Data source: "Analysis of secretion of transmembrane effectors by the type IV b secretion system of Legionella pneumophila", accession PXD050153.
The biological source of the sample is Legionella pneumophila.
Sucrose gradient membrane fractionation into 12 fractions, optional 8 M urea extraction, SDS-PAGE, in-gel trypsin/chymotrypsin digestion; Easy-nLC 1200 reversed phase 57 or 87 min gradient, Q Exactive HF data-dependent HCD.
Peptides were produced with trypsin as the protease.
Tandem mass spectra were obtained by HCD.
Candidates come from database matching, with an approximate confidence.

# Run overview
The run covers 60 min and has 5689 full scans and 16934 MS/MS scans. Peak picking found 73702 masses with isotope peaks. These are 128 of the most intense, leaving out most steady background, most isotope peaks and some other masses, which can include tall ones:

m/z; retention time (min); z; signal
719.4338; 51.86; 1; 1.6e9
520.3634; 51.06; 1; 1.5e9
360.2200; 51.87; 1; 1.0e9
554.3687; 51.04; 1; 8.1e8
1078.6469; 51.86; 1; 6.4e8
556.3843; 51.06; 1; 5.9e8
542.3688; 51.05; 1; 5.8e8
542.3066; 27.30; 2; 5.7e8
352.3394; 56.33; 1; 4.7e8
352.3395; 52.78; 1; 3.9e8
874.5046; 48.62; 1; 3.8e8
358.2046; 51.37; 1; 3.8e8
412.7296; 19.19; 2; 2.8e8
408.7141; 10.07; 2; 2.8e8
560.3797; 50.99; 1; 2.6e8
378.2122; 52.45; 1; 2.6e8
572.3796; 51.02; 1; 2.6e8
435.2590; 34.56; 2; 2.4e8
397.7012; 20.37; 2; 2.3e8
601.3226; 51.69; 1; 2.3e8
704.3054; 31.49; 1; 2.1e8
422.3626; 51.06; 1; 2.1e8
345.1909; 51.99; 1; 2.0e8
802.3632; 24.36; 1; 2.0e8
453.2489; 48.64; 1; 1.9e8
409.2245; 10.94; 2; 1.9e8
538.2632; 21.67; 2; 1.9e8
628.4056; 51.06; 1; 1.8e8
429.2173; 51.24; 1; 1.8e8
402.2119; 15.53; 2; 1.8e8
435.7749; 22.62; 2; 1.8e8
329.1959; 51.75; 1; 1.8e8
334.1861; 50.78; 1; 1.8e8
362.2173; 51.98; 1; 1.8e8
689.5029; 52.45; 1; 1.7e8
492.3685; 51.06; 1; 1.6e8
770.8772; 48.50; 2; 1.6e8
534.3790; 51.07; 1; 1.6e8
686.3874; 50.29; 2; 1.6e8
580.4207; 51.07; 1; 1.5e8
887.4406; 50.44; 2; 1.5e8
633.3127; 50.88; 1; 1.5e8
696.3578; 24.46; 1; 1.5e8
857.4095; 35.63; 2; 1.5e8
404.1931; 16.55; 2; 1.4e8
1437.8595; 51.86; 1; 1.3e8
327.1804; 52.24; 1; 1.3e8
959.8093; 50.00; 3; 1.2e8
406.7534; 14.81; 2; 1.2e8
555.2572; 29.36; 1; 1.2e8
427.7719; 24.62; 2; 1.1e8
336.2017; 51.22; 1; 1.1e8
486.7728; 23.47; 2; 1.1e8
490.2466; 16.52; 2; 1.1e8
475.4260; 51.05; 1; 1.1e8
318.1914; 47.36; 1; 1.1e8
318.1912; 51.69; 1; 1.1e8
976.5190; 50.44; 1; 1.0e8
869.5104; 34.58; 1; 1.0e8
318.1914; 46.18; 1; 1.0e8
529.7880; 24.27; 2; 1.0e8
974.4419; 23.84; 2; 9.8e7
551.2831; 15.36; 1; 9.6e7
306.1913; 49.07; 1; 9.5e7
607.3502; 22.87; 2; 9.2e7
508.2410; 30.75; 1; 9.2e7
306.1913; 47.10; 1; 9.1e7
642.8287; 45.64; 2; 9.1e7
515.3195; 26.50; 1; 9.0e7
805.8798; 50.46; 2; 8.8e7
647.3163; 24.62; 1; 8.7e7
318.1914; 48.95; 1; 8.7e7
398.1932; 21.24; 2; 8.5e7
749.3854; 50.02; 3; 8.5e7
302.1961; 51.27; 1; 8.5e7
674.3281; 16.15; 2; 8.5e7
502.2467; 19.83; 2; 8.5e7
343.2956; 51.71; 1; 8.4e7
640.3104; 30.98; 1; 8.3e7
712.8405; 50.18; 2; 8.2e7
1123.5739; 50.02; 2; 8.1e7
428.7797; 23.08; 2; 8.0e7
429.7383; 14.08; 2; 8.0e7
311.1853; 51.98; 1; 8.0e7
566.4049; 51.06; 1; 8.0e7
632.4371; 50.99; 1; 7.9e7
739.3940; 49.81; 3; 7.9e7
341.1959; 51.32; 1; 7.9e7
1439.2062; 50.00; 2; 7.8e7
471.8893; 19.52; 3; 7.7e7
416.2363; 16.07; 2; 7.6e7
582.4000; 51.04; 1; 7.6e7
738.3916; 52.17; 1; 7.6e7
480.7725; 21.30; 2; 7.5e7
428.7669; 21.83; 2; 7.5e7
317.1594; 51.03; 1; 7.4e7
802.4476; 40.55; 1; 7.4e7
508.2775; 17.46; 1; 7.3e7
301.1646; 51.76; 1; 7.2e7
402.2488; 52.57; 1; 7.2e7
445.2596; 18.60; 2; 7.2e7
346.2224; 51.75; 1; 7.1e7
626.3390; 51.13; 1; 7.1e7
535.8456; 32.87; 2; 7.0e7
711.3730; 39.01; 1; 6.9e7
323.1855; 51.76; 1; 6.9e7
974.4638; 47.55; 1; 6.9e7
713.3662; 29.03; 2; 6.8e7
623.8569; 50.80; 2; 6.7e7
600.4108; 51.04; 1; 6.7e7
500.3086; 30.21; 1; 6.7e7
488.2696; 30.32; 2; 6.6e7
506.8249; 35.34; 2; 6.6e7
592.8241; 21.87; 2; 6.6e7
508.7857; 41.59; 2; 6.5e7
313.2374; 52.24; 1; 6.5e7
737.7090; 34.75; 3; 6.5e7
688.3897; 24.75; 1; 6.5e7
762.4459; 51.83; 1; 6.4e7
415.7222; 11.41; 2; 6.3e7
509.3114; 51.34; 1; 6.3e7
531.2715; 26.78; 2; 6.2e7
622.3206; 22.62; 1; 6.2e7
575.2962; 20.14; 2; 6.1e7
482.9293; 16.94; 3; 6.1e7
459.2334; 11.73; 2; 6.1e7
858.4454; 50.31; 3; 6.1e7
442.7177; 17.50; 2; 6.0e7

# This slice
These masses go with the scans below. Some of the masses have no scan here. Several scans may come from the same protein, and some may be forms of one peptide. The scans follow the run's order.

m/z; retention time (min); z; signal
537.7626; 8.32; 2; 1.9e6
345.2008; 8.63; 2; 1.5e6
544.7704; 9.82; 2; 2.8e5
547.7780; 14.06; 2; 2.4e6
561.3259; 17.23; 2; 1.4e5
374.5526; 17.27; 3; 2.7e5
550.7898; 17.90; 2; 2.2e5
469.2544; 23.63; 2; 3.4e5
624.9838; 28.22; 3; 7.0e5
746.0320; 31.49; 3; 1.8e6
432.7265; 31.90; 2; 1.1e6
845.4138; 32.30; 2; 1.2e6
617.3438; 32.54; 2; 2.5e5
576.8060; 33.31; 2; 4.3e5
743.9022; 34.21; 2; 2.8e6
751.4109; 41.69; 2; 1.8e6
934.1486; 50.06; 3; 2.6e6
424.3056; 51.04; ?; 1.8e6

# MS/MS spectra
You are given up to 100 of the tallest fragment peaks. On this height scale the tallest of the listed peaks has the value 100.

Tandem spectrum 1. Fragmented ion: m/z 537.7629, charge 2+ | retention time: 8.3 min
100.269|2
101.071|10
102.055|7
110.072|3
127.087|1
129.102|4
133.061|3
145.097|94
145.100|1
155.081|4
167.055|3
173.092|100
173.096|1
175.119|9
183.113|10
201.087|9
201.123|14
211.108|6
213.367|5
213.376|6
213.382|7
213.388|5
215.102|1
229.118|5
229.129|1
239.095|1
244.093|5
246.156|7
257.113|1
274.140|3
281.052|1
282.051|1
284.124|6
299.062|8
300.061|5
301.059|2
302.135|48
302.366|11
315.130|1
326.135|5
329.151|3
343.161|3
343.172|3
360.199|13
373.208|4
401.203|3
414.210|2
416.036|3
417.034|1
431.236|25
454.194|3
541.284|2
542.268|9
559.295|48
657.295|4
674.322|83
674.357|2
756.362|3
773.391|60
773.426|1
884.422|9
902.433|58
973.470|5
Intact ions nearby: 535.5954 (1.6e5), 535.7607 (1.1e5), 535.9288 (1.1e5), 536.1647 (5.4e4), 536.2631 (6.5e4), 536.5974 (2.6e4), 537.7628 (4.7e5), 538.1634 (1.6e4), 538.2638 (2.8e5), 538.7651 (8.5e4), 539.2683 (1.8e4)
Peak identities:
101.071,Q immonium
102.055,E immonium
145.097,a2+
155.081,b2-H2O+
173.092,b2+
175.119,y1+
201.087,internal-AE
201.123,internal-EV-CO
211.108,internal-EV-H2O
215.102,internal-VD
229.118,internal-EV
229.129,y2-NH3+
244.093,internal-DQ
246.156,y2+
274.140,a3+
284.124,b3-H2O+
302.135,b3+
315.130,internal-DQA
329.151,y6-NH3++
343.161,internal-VDQ
343.172,y3-NH3+
360.199,y3+
373.208,a4+
401.203,b4+
414.210,y4-NH3+
431.236,y4+
542.268,y5-NH3+
559.295,y5+
657.295,y6-NH3+
674.322,y6+
756.362,y7-NH3+
773.391,y7+
884.422,y8-H2O+
902.433,y8+
973.470,y9+
Top candidate: TAEVDQANAR (99%)

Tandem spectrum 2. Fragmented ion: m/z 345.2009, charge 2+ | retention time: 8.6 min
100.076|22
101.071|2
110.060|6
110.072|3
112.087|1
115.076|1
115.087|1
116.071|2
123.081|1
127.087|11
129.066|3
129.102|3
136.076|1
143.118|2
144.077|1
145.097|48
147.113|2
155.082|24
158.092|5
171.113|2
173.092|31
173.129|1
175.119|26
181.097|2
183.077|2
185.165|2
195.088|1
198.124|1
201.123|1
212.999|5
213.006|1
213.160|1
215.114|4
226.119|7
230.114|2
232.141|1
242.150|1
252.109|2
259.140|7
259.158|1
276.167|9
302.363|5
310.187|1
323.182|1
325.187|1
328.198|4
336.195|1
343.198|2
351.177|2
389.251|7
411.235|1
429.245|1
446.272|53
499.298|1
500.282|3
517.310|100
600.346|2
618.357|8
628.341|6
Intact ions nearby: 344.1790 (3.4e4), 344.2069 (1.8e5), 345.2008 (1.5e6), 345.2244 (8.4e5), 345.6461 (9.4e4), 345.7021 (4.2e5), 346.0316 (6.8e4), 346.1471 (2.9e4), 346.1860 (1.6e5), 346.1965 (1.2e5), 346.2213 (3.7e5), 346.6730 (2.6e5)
Peak identities:
101.071,internal-AG-CO
112.087,R-NH3 immonium
129.066,internal-AG
143.118,internal-GI-CO
145.097,a2+
155.082,b2-H2O+
158.092,y1-NH3+
171.113,internal-GI
173.092,b2+
175.119,y1+
226.119,b3-H2O+
230.114,internal-TAG
242.150,internal-AGI
259.140,y2-NH3+
259.158,y5++
276.167,y2+
336.195,prec-H2O++
343.198,internal-TAGI
389.251,y3+
429.245,y4-NH3+
446.272,y4+
499.298,y5-H2O+
500.282,y5-NH3+
517.310,y5+
600.346,y6-H2O+
618.357,y6+
Top candidate: ATAGITR (99%)

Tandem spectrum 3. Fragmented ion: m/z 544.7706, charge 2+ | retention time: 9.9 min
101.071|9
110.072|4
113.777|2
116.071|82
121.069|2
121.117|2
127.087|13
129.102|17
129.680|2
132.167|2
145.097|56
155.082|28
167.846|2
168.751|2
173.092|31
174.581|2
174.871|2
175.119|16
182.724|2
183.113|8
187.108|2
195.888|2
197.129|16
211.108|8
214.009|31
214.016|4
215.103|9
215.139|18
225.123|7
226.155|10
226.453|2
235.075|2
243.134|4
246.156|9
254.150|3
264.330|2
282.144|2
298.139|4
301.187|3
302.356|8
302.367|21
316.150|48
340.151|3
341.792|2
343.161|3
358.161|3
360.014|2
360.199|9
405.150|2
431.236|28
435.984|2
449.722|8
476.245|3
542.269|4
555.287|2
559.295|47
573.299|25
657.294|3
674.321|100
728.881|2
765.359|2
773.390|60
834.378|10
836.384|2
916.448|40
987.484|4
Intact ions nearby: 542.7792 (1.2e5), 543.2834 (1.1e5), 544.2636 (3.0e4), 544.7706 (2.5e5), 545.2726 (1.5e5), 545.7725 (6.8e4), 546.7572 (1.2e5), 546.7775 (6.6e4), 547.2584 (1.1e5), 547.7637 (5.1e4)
Relative to scan 1, the neutral mass is about 14.02 Da heavier. Recurring here: that scan's b2+, y1+, y2+, y3+, y4+, y5+, y6+ and y7+. Moved by the same mass: that scan's b3+ to 316.150, y8+ to 916.448, y9+ to 987.484.
Peak identities:
101.071,Q immonium
145.097,a2+
155.082,b2-H2O+
173.092,b2+
175.119,y1+
187.108,internal-AE(me)-CO
215.103,internal-AE(me)
215.139,internal-E(me)V-CO
225.123,internal-E(me)V-H2O
243.134,internal-E(me)V
246.156,y2+
298.139,b3-H2O+
316.150,b3+
340.151,internal-E(me)VD-H2O
343.161,internal-VDQ
358.161,internal-E(me)VD
360.199,y3+
431.236,y4+
449.722,y8-H2O++
542.269,y5-NH3+
559.295,y5+
657.294,y6-NH3+
674.321,y6+
773.390,y7+
916.448,y8+
987.484,y9+
Top candidate: TAE(me)VDQANAR (90%)

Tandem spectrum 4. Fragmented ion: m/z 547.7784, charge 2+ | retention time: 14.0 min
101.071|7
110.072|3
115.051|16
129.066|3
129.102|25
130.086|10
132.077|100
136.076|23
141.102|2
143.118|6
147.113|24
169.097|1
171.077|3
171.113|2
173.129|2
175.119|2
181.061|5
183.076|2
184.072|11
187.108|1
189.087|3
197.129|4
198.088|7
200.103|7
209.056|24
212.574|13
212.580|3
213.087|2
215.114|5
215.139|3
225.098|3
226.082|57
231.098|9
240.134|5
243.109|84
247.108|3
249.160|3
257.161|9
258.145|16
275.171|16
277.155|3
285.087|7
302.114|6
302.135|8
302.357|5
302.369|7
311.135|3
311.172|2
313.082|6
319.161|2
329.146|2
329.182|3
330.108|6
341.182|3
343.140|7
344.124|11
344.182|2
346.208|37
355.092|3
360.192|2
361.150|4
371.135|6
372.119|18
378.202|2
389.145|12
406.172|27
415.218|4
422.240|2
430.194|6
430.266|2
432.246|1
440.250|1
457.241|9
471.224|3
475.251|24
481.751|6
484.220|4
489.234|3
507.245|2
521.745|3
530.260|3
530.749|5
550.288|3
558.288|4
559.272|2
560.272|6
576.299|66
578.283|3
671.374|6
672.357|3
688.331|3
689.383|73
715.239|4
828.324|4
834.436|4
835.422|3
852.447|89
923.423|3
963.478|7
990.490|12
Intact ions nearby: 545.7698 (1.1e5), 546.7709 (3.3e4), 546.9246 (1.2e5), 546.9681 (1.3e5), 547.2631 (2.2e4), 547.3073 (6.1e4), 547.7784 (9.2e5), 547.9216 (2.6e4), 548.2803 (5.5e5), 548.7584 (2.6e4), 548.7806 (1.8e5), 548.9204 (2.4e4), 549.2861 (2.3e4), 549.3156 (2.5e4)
Peak identities:
101.071,Q immonium
129.102,y1-H2O+
130.086,y1-NH3+
136.076,Y immonium
147.113,y1+
197.129,internal-LT-H2O
200.103,internal-AQ
213.087,internal-TE-H2O
215.114,a2+
215.139,internal-LT
225.098,b2-H2O+
226.082,b2-NH3+
231.098,internal-TE
243.109,b2+
249.160,internal-YL-CO
257.161,y2-H2O+
258.145,y2-NH3+
275.171,y2+
277.155,internal-YL
302.135,internal-TEA
311.135,internal-EAQ-H2O
329.146,internal-EAQ
329.182,y3-NH3+
344.182,internal-LTE
346.208,y3+
360.192,internal-YLT-H2O
378.202,internal-YLT
389.145,b3-NH3+
406.172,b3+
415.218,internal-LTEA
430.194,internal-TEAQ
457.241,y4-H2O+
475.251,y4+
481.751,y8-H2O++
507.245,internal-YLTE
558.288,y5-H2O+
559.272,y5-NH3+
576.299,y5+
671.374,y6-H2O+
672.357,y6-NH3+
689.383,y6+
834.436,y7-H2O+
835.422,y7-NH3+
852.447,y7+
963.478,y8-NH3+
Top candidate: NQYLTEAQK (99%)

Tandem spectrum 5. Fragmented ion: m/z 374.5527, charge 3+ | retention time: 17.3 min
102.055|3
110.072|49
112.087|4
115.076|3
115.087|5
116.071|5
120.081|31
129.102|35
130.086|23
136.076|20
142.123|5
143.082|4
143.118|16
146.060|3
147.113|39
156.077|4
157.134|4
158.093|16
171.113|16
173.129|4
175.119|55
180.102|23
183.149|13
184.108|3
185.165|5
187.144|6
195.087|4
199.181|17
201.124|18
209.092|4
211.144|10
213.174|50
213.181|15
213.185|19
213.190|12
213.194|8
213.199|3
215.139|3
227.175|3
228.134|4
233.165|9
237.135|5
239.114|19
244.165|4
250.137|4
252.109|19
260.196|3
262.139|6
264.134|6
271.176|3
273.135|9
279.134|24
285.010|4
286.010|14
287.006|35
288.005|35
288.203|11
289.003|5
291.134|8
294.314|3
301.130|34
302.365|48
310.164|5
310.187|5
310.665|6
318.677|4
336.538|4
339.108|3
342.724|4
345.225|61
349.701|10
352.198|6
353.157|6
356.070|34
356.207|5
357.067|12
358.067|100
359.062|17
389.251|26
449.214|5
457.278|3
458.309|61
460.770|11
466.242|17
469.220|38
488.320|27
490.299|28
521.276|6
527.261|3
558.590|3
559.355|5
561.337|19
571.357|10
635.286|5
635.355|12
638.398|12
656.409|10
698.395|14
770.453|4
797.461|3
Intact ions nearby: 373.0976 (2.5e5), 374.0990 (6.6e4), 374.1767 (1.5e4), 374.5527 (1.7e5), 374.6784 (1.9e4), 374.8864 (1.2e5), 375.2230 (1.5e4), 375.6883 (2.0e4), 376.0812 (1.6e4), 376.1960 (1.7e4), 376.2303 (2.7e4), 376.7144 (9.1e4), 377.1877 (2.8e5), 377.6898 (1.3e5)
Peak identities:
110.072,H immonium
112.087,R-NH3 immonium
158.093,y1-NH3+
175.119,y1+
187.144,a2+
215.139,b2+
271.176,y2-NH3+
288.203,y2+
345.225,y3+
352.198,b3+
353.157,internal-THN
449.214,b4-NH3+
458.309,y4+
466.242,b4+
559.355,y5+
638.398,y6-H2O+
656.409,y6+
770.453,y7+
Top candidate: LTHNPTIGLR (99%)

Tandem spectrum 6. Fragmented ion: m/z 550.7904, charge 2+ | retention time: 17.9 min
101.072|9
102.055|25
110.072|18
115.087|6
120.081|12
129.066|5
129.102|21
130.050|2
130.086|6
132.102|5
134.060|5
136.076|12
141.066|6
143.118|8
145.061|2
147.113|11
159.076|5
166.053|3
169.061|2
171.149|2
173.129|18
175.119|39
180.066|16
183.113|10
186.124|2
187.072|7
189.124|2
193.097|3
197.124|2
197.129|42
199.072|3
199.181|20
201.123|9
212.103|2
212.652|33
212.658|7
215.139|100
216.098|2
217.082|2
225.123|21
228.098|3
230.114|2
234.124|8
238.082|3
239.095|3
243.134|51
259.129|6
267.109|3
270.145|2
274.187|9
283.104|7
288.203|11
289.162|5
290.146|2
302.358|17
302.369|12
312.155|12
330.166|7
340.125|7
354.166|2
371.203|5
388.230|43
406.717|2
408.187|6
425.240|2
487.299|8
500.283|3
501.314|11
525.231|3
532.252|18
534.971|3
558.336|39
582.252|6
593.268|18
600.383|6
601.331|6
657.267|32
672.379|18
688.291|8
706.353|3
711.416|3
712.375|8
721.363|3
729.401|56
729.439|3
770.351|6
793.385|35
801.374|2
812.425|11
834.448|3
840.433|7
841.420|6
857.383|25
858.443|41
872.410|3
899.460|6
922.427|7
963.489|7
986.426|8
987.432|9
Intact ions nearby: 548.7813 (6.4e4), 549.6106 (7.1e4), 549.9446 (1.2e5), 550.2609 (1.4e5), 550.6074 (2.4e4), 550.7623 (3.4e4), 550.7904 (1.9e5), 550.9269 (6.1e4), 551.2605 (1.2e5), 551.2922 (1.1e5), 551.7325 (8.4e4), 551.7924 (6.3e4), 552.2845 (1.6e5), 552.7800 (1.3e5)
Peak identities:
102.055,a1+
159.076,internal-EG-CO
169.061,internal-EG-H2O
175.119,y1+
187.072,internal-EG
215.139,a2+
225.123,b2-H2O+
243.134,b2+
274.187,y2+
354.166,b3-H2O+
371.203,y3-NH3+
388.230,y3+
501.314,y4+
525.231,b5-H2O+
558.336,y5+
582.252,b6-H2O+
672.379,y6+
712.375,y7-NH3+
729.401,y7+
840.433,y8-H2O+
841.420,y8-NH3+
858.443,y8+
Top candidate: ELEGNGINVR (99%)

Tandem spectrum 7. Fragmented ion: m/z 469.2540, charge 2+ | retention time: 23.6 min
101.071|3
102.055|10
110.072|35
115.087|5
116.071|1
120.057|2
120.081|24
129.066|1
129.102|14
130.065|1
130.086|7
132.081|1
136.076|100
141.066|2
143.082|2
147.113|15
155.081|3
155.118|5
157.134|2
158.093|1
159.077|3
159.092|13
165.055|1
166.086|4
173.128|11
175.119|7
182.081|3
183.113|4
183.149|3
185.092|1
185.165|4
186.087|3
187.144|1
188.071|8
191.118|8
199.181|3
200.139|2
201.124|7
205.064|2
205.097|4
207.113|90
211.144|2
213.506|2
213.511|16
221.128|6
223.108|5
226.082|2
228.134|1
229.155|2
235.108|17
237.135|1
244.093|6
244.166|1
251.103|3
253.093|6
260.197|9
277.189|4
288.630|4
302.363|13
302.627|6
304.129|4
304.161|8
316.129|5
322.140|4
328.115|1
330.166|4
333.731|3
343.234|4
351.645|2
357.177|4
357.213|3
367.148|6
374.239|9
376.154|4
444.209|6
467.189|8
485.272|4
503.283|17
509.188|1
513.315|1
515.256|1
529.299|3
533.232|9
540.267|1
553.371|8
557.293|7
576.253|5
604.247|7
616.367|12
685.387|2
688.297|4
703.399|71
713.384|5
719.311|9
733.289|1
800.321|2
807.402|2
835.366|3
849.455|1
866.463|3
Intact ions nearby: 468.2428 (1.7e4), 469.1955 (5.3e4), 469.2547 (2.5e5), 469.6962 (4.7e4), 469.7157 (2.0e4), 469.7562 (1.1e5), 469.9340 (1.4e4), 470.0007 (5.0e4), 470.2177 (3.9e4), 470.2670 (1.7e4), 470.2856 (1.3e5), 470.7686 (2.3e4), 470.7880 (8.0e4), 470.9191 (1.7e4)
Peak identities:
102.055,E immonium
129.102,y1-H2O+
130.086,y1-NH3+
136.076,Y immonium
147.113,y1+
173.128,internal-SI-CO
183.113,internal-SI-H2O
200.139,internal-NL-CO
201.124,internal-SI
207.113,a2+
223.108,internal-YS-CO
226.082,internal-EN-H2O
228.134,internal-NL
235.108,b2+
244.093,internal-EN
251.103,internal-YS
260.197,y2+
304.129,b3-H2O+
322.140,b3+
330.166,internal-SIE
357.177,internal-IEN
357.213,y3-NH3+
374.239,y3+
444.209,internal-SIEN
485.272,y4-H2O+
503.283,y4+
616.367,y5+
685.387,y6-H2O+
703.399,y6+
866.463,y7+
Top candidate: AYSIENLK (99%)

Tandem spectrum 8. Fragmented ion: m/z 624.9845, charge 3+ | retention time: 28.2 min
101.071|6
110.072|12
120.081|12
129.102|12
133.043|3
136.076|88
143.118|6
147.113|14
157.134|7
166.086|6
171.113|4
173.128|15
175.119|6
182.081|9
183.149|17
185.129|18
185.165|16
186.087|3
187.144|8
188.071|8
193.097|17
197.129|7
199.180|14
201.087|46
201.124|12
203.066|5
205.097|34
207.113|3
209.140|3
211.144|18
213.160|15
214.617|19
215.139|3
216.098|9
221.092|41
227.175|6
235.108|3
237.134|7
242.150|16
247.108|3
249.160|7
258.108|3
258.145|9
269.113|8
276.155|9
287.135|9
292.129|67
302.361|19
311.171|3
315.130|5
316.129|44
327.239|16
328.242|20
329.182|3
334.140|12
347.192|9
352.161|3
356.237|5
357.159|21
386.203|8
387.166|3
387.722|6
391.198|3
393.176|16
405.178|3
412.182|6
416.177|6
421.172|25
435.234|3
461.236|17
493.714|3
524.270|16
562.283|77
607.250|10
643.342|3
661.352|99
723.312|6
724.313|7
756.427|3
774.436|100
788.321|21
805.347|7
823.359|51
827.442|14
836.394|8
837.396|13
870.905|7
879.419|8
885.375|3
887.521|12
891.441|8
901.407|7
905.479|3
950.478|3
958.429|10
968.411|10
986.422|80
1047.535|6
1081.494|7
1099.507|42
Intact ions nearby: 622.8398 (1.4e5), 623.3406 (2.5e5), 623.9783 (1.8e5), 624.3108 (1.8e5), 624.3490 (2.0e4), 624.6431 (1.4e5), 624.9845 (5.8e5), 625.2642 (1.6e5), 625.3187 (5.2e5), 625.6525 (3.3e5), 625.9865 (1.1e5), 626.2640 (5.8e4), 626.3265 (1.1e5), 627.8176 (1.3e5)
Peak identities:
110.072,H immonium
129.102,y1-H2O+
136.076,Y immonium
147.113,y1+
171.113,a2+
173.128,internal-VT-CO
185.165,internal-IV-CO
186.087,internal-NA
199.180,internal-II-CO
201.087,internal-AE
201.124,internal-VT
209.140,internal-HV-CO
213.160,internal-IV
216.098,internal-TN
227.175,internal-II
237.134,internal-HV
258.145,y2-H2O+
276.155,y2+
287.135,internal-TNA
315.130,internal-NAE
329.182,y3-H2O+
347.192,y3+
352.161,internal-HVD
386.203,internal-VTNA
387.722,y7++
412.182,b8++
416.177,internal-TNAE
435.234,b4+
461.236,y4+
493.714,b9++
562.283,y5+
643.342,y6-H2O+
661.352,y6+
756.427,y7-H2O+
774.436,y7+
805.347,b8-H2O+
823.359,b8+
887.521,y8+
958.429,a9+
968.411,b9-H2O+
986.422,b9+
1081.494,b10-H2O+
1099.507,b10+
Top candidate: TPHVDTGDYIIVTNAEK (99%)

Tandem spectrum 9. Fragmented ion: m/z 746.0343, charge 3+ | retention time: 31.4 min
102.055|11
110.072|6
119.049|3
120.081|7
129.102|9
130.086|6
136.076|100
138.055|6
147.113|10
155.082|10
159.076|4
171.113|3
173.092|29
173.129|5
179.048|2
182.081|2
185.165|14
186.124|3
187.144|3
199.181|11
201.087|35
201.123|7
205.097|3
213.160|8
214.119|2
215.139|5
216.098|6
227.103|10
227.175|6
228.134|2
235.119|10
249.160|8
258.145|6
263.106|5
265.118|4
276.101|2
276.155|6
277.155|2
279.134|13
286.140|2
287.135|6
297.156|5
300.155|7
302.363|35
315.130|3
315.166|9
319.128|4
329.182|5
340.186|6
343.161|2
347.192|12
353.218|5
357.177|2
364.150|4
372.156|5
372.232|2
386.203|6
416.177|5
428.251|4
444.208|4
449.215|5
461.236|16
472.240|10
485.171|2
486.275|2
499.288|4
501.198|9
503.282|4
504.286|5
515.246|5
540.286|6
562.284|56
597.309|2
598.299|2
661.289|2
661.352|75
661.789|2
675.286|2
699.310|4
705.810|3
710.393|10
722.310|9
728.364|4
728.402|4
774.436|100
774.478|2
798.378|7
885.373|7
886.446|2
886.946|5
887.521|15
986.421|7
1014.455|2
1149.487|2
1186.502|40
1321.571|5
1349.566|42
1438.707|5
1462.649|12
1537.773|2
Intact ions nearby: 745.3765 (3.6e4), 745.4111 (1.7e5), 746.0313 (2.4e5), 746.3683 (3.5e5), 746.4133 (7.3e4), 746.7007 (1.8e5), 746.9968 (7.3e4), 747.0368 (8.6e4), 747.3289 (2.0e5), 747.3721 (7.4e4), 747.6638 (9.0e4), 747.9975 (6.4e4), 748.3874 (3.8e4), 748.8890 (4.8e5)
Against scan 8, the neutral mass is about 363.15 Da heavier. Recurring here: scan 8's y1+, y2+, y3+, y4+, y5+, y6+, y7+ and y8+. Moved by the same mass, divided by the ion's charge: scan 8's b4+ to 798.378 (b7+ here), b8+ to 1186.502 (b11+ here), b9+ to 1349.566 (b12+ here), b9++ to 675.286 (b12++ here), b10+ to 1462.649 (b13+ here).
Peak identities:
102.055,E immonium
110.072,H immonium
129.102,y1-H2O+
130.086,y1-NH3+
136.076,Y immonium
147.113,y1+
159.076,internal-TG
173.092,a2+
173.129,internal-VT-CO
185.165,internal-IV-CO
199.181,internal-II-CO
201.087,b2+
201.123,internal-VT
213.160,internal-IV
216.098,internal-TN
227.175,internal-II
235.119,internal-PH
249.160,internal-YI-CO
258.145,y2-H2O+
265.118,internal-YT
276.155,y2+
277.155,internal-YI
287.135,internal-TNA
297.156,internal-VTN-H2O
315.130,internal-NAE
315.166,internal-VTN
329.182,y3-H2O+
347.192,y3+
364.150,b3+
386.203,internal-VTNA
416.177,internal-TNAE
428.251,internal-IVTN
444.208,y4-NH3+
449.215,internal-PHVD
461.236,y4+
562.284,y5+
661.352,y6+
675.286,b12++
699.310,b6+
774.436,y7+
798.378,b7+
886.446,y16++
886.946,y16++ 13C
887.521,y8+
1014.455,b9+
1186.502,b11+
1321.571,a12+
1349.566,b12+
1438.707,y13+
1462.649,b13+
1537.773,y14+
Top candidate: AEYTPHVDTGDYIIVTNAEK (99%)

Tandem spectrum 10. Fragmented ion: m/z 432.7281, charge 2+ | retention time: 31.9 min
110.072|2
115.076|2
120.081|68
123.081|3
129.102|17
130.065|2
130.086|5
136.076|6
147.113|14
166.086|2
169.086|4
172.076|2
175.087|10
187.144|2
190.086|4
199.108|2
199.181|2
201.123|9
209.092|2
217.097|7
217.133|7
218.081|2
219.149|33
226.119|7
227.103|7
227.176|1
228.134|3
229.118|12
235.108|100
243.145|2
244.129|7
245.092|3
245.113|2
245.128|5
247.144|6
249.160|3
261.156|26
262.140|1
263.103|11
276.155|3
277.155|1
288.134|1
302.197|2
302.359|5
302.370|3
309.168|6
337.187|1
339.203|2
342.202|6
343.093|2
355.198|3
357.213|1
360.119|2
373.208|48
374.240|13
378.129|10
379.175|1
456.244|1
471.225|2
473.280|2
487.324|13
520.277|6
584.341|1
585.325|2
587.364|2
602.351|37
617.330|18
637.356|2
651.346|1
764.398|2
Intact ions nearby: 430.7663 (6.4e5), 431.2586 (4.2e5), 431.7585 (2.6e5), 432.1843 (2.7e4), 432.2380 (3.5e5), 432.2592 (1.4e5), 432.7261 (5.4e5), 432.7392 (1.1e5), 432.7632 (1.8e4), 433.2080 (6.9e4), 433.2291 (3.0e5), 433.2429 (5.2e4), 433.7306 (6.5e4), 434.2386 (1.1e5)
Peak identities: -
Top candidate: unidentified

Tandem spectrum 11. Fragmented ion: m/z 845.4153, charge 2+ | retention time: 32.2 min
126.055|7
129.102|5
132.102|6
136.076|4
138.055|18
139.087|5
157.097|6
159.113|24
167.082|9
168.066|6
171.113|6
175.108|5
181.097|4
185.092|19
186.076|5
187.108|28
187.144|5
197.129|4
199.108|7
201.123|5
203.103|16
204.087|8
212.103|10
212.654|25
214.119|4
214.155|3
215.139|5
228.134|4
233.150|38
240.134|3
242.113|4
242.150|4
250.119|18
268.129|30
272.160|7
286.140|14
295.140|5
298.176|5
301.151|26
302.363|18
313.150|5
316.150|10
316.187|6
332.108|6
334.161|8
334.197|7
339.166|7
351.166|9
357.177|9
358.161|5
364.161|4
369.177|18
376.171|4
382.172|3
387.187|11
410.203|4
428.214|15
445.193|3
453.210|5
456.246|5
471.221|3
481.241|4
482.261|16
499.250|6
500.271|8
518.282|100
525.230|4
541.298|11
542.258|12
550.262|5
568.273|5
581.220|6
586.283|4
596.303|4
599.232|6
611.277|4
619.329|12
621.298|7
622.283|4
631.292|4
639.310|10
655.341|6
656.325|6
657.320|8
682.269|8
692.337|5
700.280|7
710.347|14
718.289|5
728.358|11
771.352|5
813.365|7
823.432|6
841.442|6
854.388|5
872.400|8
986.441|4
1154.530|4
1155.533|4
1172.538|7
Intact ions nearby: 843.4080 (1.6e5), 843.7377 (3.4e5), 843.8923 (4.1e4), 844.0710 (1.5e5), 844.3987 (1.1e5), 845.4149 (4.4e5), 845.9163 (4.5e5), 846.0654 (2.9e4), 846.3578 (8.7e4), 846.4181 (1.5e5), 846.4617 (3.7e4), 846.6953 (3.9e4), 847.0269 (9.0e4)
Peak identities:
132.102,y1+
159.113,a2+
187.108,b2+
215.139,y2-H2O+
233.150,y2+
268.129,internal-PTS-H2O
286.140,internal-PTS
295.140,internal-NPT-H2O
301.151,b3+
313.150,internal-NPT
316.187,y3-H2O+
332.108,internal-DDT
334.197,y3+
357.177,internal-PTSA
387.187,internal-TPST
428.214,internal-PTSAA
445.193,internal-IDDT
481.241,b5-H2O+
499.250,b5+
500.271,y5-H2O+
518.282,y5+
541.298,internal-PTSAAI
568.273,b6-H2O+
586.283,b6+
619.329,y6+
639.310,b7-H2O+
657.320,b7+
710.347,b8-H2O+
728.358,b8+
823.432,b9-H2O+
841.442,b9+
1154.530,b12-H2O+
1155.533,b12-H2O+ 13C
1172.538,b12+
Top candidate: SVNPTSAAIDDTPSTTL (99%)

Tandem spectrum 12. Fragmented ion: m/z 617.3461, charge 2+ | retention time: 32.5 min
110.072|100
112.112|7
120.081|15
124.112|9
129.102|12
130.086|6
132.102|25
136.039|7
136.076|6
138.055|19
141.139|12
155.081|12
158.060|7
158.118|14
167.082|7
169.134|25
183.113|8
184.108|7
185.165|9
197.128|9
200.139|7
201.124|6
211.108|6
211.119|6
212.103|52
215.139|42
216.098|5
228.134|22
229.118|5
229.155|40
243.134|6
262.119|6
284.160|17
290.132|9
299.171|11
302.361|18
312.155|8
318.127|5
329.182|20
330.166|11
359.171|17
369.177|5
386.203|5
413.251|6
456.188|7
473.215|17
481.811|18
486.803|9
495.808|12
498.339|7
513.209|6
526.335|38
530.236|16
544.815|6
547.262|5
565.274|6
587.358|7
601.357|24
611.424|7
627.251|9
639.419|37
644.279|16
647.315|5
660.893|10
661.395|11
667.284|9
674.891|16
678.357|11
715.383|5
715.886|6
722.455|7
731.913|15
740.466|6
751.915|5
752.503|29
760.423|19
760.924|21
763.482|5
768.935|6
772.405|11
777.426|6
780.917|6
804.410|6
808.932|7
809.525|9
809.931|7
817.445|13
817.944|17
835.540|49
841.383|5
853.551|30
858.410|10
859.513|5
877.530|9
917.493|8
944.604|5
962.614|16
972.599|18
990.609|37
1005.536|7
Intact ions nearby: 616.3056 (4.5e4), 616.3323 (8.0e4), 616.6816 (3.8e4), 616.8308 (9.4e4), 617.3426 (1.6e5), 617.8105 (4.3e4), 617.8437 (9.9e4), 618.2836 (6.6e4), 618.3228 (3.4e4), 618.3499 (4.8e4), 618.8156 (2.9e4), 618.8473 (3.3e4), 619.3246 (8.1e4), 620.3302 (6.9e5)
Peak identities:
110.072,H immonium
132.102,y1+
229.155,y2+
299.171,b3+
547.262,b5-H2O+
565.274,b5+
678.357,b6+
777.426,b7+
1005.536,b9+
Top candidate: LANEHIVVEPL (65%) / other (35%)

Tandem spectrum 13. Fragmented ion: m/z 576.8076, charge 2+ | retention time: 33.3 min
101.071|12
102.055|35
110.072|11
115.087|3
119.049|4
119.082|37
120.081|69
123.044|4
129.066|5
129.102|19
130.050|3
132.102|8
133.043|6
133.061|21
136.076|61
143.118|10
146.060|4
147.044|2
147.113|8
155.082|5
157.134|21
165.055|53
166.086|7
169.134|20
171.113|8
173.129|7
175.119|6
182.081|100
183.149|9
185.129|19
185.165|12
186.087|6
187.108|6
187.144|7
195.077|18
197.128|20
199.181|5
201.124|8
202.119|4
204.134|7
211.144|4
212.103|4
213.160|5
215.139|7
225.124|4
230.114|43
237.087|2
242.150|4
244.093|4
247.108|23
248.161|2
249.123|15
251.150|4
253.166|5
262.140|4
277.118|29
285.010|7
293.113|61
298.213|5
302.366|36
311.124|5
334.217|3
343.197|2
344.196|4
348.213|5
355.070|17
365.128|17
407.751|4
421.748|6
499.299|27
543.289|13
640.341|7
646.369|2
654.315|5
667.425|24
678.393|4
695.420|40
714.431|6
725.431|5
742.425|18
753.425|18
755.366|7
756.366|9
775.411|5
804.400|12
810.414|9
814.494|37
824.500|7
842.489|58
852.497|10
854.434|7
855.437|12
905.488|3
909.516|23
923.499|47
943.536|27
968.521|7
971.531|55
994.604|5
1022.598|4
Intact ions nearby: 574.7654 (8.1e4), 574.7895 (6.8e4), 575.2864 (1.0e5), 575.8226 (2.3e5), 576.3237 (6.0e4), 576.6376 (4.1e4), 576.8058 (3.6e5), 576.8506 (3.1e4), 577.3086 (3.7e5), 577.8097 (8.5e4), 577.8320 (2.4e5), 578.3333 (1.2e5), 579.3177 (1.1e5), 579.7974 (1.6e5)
Peak identities:
101.071,Q immonium
102.055,E immonium
120.081,F immonium
136.076,Y immonium
169.134,internal-PV-CO
182.081,y1+
197.128,internal-PV
202.119,a2+
212.103,b2-H2O+
230.114,b2+
242.150,internal-QL
249.123,internal-FE-CO
277.118,internal-FE
293.113,y2-H2O+
311.124,y2+
343.197,b3+
344.196,internal-PVF
348.213,b6++
421.748,b7++
499.299,b4+
654.315,y5+
667.425,a6+
678.393,b6-NH3+
695.420,b6+
810.414,y6+
814.494,a7+
842.489,b7+
905.488,y7-H2O+
923.499,y7+
943.536,a8+
971.531,b8+
Top candidate: TQLRPVFEY (99%)

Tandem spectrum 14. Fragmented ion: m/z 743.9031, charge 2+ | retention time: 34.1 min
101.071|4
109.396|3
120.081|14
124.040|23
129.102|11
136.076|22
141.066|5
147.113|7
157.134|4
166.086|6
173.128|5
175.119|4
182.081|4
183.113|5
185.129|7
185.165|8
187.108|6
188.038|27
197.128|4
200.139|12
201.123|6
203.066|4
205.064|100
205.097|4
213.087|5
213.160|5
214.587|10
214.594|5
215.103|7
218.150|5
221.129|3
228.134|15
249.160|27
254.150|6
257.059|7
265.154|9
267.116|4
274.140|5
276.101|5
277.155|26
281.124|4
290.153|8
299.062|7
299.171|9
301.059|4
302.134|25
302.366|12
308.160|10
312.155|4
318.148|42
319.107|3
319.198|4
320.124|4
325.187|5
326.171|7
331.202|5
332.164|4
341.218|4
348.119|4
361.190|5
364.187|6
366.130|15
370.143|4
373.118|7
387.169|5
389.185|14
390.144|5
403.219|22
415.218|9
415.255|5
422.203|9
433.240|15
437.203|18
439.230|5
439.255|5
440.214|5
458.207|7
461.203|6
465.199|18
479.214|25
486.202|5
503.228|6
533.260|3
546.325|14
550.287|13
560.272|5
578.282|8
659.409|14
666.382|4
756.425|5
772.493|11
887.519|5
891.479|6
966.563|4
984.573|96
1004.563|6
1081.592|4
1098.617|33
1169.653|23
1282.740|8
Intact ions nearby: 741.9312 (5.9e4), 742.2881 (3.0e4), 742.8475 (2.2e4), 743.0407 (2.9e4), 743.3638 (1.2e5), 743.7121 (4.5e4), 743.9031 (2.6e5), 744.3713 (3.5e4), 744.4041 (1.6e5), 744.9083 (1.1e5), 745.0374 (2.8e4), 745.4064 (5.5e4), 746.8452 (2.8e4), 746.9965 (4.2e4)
Peak identities:
129.102,y1-H2O+
141.066,b2-CH4SO+
147.113,y1+
200.139,y2-H2O+
201.123,y2-NH3+
205.064,b2+
218.150,y2+
254.150,b3-CH4SO+
290.153,a3+
299.171,internal-IAN
318.148,b3+
319.198,y3+
325.187,b4-CH4SO+
326.171,internal-PDI
332.164,internal-M(ox)IA
341.218,internal-LLN
361.190,a4+
389.185,b4+
433.240,y4+
439.230,b5-CH4SO+
439.255,internal-PDIL
440.214,internal-NPDI
486.202,b5-NH3+
503.228,b5+
546.325,y5+
659.409,y6+
666.382,internal-PDILLN
772.493,y7+
887.519,y8+
966.563,y9-H2O+
984.573,y9+
1081.592,y10-NH3+
1098.617,y10+
1169.653,y11+
1282.740,y12+
Top candidate: GM(ox)IANPDILLNTAK (99%)

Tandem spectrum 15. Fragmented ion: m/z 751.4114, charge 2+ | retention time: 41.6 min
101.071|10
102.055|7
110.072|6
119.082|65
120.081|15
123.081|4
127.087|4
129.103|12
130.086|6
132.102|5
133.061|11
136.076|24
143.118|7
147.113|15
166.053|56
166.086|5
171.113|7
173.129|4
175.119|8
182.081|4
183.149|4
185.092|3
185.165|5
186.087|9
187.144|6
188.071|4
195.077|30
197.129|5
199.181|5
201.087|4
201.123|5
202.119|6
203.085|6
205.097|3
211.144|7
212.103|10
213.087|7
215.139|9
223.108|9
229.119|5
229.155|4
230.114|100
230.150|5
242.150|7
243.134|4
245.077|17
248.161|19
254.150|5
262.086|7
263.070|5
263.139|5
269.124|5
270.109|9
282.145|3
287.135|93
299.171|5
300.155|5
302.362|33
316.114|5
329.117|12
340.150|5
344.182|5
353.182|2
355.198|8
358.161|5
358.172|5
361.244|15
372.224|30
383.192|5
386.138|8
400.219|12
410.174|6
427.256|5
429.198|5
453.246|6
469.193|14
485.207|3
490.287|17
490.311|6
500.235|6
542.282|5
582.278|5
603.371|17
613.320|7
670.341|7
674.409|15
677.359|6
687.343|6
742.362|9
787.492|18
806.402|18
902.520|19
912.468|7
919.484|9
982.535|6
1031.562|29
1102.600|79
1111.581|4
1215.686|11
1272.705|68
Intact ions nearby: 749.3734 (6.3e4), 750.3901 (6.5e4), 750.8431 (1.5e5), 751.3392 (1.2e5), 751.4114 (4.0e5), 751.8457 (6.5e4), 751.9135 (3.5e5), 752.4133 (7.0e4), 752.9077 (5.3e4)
Peak identities:
101.071,Q immonium
102.055,E immonium
129.103,y1-H2O+
130.086,y1-NH3+
143.118,internal-GI-CO
147.113,y1+
171.113,internal-GI
186.087,internal-QG
187.144,internal-IT-CO
197.129,internal-IT-H2O
201.087,internal-AE
201.123,internal-DL-CO
202.119,a2+
212.103,b2-H2O+
213.087,b2-NH3+
215.139,internal-IT
229.119,internal-DL
230.114,b2+
230.150,y2-H2O+
242.150,internal-GIA
243.134,internal-LE
245.077,internal-ED
248.161,y2+
269.124,b3-H2O+
270.109,b3-NH3+
287.135,b3+
299.171,internal-QGI
300.155,internal-DLA
316.114,internal-AED
340.150,internal-EDL-H2O
344.182,internal-EIT
358.161,internal-EDL
361.244,y3+
372.224,a4+
383.192,b4-NH3+
400.219,b4+
427.256,internal-LALE
429.198,internal-IAED
453.246,b5-H2O+
490.287,y4+
603.371,y5+
674.409,y6+
787.492,y7+
902.520,y8+
1031.562,y9+
1102.600,y10+
1215.686,y11+
1272.705,y12+
Top candidate: TQGIAEDLALEITK (99%)

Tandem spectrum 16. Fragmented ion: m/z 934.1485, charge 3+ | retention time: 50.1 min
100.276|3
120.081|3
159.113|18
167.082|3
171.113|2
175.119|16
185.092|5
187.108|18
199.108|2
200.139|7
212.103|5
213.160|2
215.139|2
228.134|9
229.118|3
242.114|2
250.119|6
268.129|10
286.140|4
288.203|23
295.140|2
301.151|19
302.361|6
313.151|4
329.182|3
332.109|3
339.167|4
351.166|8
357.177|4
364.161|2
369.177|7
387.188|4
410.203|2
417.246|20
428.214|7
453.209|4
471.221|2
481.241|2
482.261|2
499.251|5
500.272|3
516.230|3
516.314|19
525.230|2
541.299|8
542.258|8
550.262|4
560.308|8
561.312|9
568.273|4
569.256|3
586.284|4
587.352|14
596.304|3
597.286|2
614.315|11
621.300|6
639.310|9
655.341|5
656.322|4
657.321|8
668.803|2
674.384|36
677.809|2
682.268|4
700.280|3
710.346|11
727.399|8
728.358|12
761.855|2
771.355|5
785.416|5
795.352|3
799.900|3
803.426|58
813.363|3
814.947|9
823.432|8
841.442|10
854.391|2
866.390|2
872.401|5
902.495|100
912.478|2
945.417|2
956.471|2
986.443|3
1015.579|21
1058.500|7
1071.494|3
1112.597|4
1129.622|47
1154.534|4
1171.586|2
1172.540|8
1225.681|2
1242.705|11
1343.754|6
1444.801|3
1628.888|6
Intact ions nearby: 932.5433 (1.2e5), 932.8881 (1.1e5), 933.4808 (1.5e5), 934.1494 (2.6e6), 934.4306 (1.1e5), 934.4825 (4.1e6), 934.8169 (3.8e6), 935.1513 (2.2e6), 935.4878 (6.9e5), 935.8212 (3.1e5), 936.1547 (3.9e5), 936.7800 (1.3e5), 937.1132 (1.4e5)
Compared with scan 11, this peptide measures about 1110.61 Da heavier. Shared peaks include scan 11's b2+, b3+, b5+, b6+, b7+, b8+, b9+ and b12+. Shifted by that mass: scan 11's y1+ to 1242.705 (y11+ here), y2+ to 1343.754 (y12+ here), y3+ to 1444.801 (y13+ here), y5+ to 1628.888 (y15+ here).
Peak identities:
159.113,a2+
167.082,internal-PS-H2O
171.113,internal-AV
175.119,y1+
185.092,internal-PS
187.108,b2+
199.108,internal-PT
200.139,internal-LN-CO
212.103,internal-NP
213.160,internal-IV
215.139,internal-TL
228.134,internal-LN
229.118,internal-ID
268.129,internal-PTS-H2O
286.140,internal-PTS
288.203,y2+
295.140,internal-NPT-H2O
301.151,b3+
313.151,internal-NPT
329.182,y6-NH3++
332.109,internal-DDT
357.177,internal-PTSA
387.188,internal-TPST
417.246,y3+
428.214,internal-PTSAA
481.241,b5-H2O+
499.251,b5+
500.272,internal-PSTTL
516.314,y4+
541.299,internal-PTSAAI
568.273,b6-H2O+
569.256,b6-NH3+
586.284,b6+
587.352,y5+
614.315,internal-PSTTLN
639.310,b7-H2O+
657.321,b7+
674.384,y6+
710.346,b8-H2O+
728.358,b8+
785.416,y7-H2O+
803.426,y7+
814.947,y15++
823.432,b9-H2O+
841.442,b9+
902.495,y8+
956.471,b10+
1015.579,y9+
1071.494,b11+
1112.597,y10-NH3+
1129.622,y10+
1154.534,b12-H2O+
1172.540,b12+
1225.681,y11-NH3+
1242.705,y11+
1343.754,y12+
1444.801,y13+
1628.888,y15+
Top candidate: SVNPTSAAIDDTPSTTLNIVESAVELR (99%)

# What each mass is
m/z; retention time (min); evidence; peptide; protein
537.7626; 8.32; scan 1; TAEVDQANAR; tolC
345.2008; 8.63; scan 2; ATAGITR; tolC
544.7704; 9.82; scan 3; TAE(me)VDQANAR; tolC
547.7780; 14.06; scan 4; NQYLTEAQK; tolC
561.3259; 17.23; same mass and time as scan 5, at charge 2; LTHNPTIGLR; hemA
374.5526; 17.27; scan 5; LTHNPTIGLR; hemA
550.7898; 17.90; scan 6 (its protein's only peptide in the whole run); ELEGNGINVR; purA (rests on one peptide)
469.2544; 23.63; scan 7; AYSIENLK; tolC
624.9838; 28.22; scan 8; TPHVDTGDYIIVTNAEK; rplM
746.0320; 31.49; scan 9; AEYTPHVDTGDYIIVTNAEK; rplM
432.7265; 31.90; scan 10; unknown; -
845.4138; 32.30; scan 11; SVNPTSAAIDDTPSTTL; tolC
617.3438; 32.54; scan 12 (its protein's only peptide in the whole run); LANEHIVVEPL (uncertain); minC, if the peptide is right (rests on one peptide)
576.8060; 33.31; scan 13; TQLRPVFEY; hemA
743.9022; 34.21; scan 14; GM(ox)IANPDILLNTAK; tolC
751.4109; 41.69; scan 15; TQGIAEDLALEITK; tolC
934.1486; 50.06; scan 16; SVNPTSAAIDDTPSTTLNIVESAVELR; tolC
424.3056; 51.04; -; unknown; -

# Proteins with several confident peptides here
- Scans 1, 2, 3, 4, 7, 11, 14, 15 and 16: 8 peptides of Agglutination protein (tolC, Q5ZXA5). These scans cover residues 28-41, 71-97, 113-121, 124-137, 150-157 and 170-186 of its 574 residues.
- Scans 5 and 13: 2 peptides of Glutamyl-tRNA reductase (hemA, Q5ZT30). These scans cover residues 132-140 and 384-393 of its 424 residues.
- Scans 8 and 9: 2 peptides of Large ribosomal subunit protein uL13 (rplM, Q5ZS12). These scans cover residues 42-61 of its 144 residues.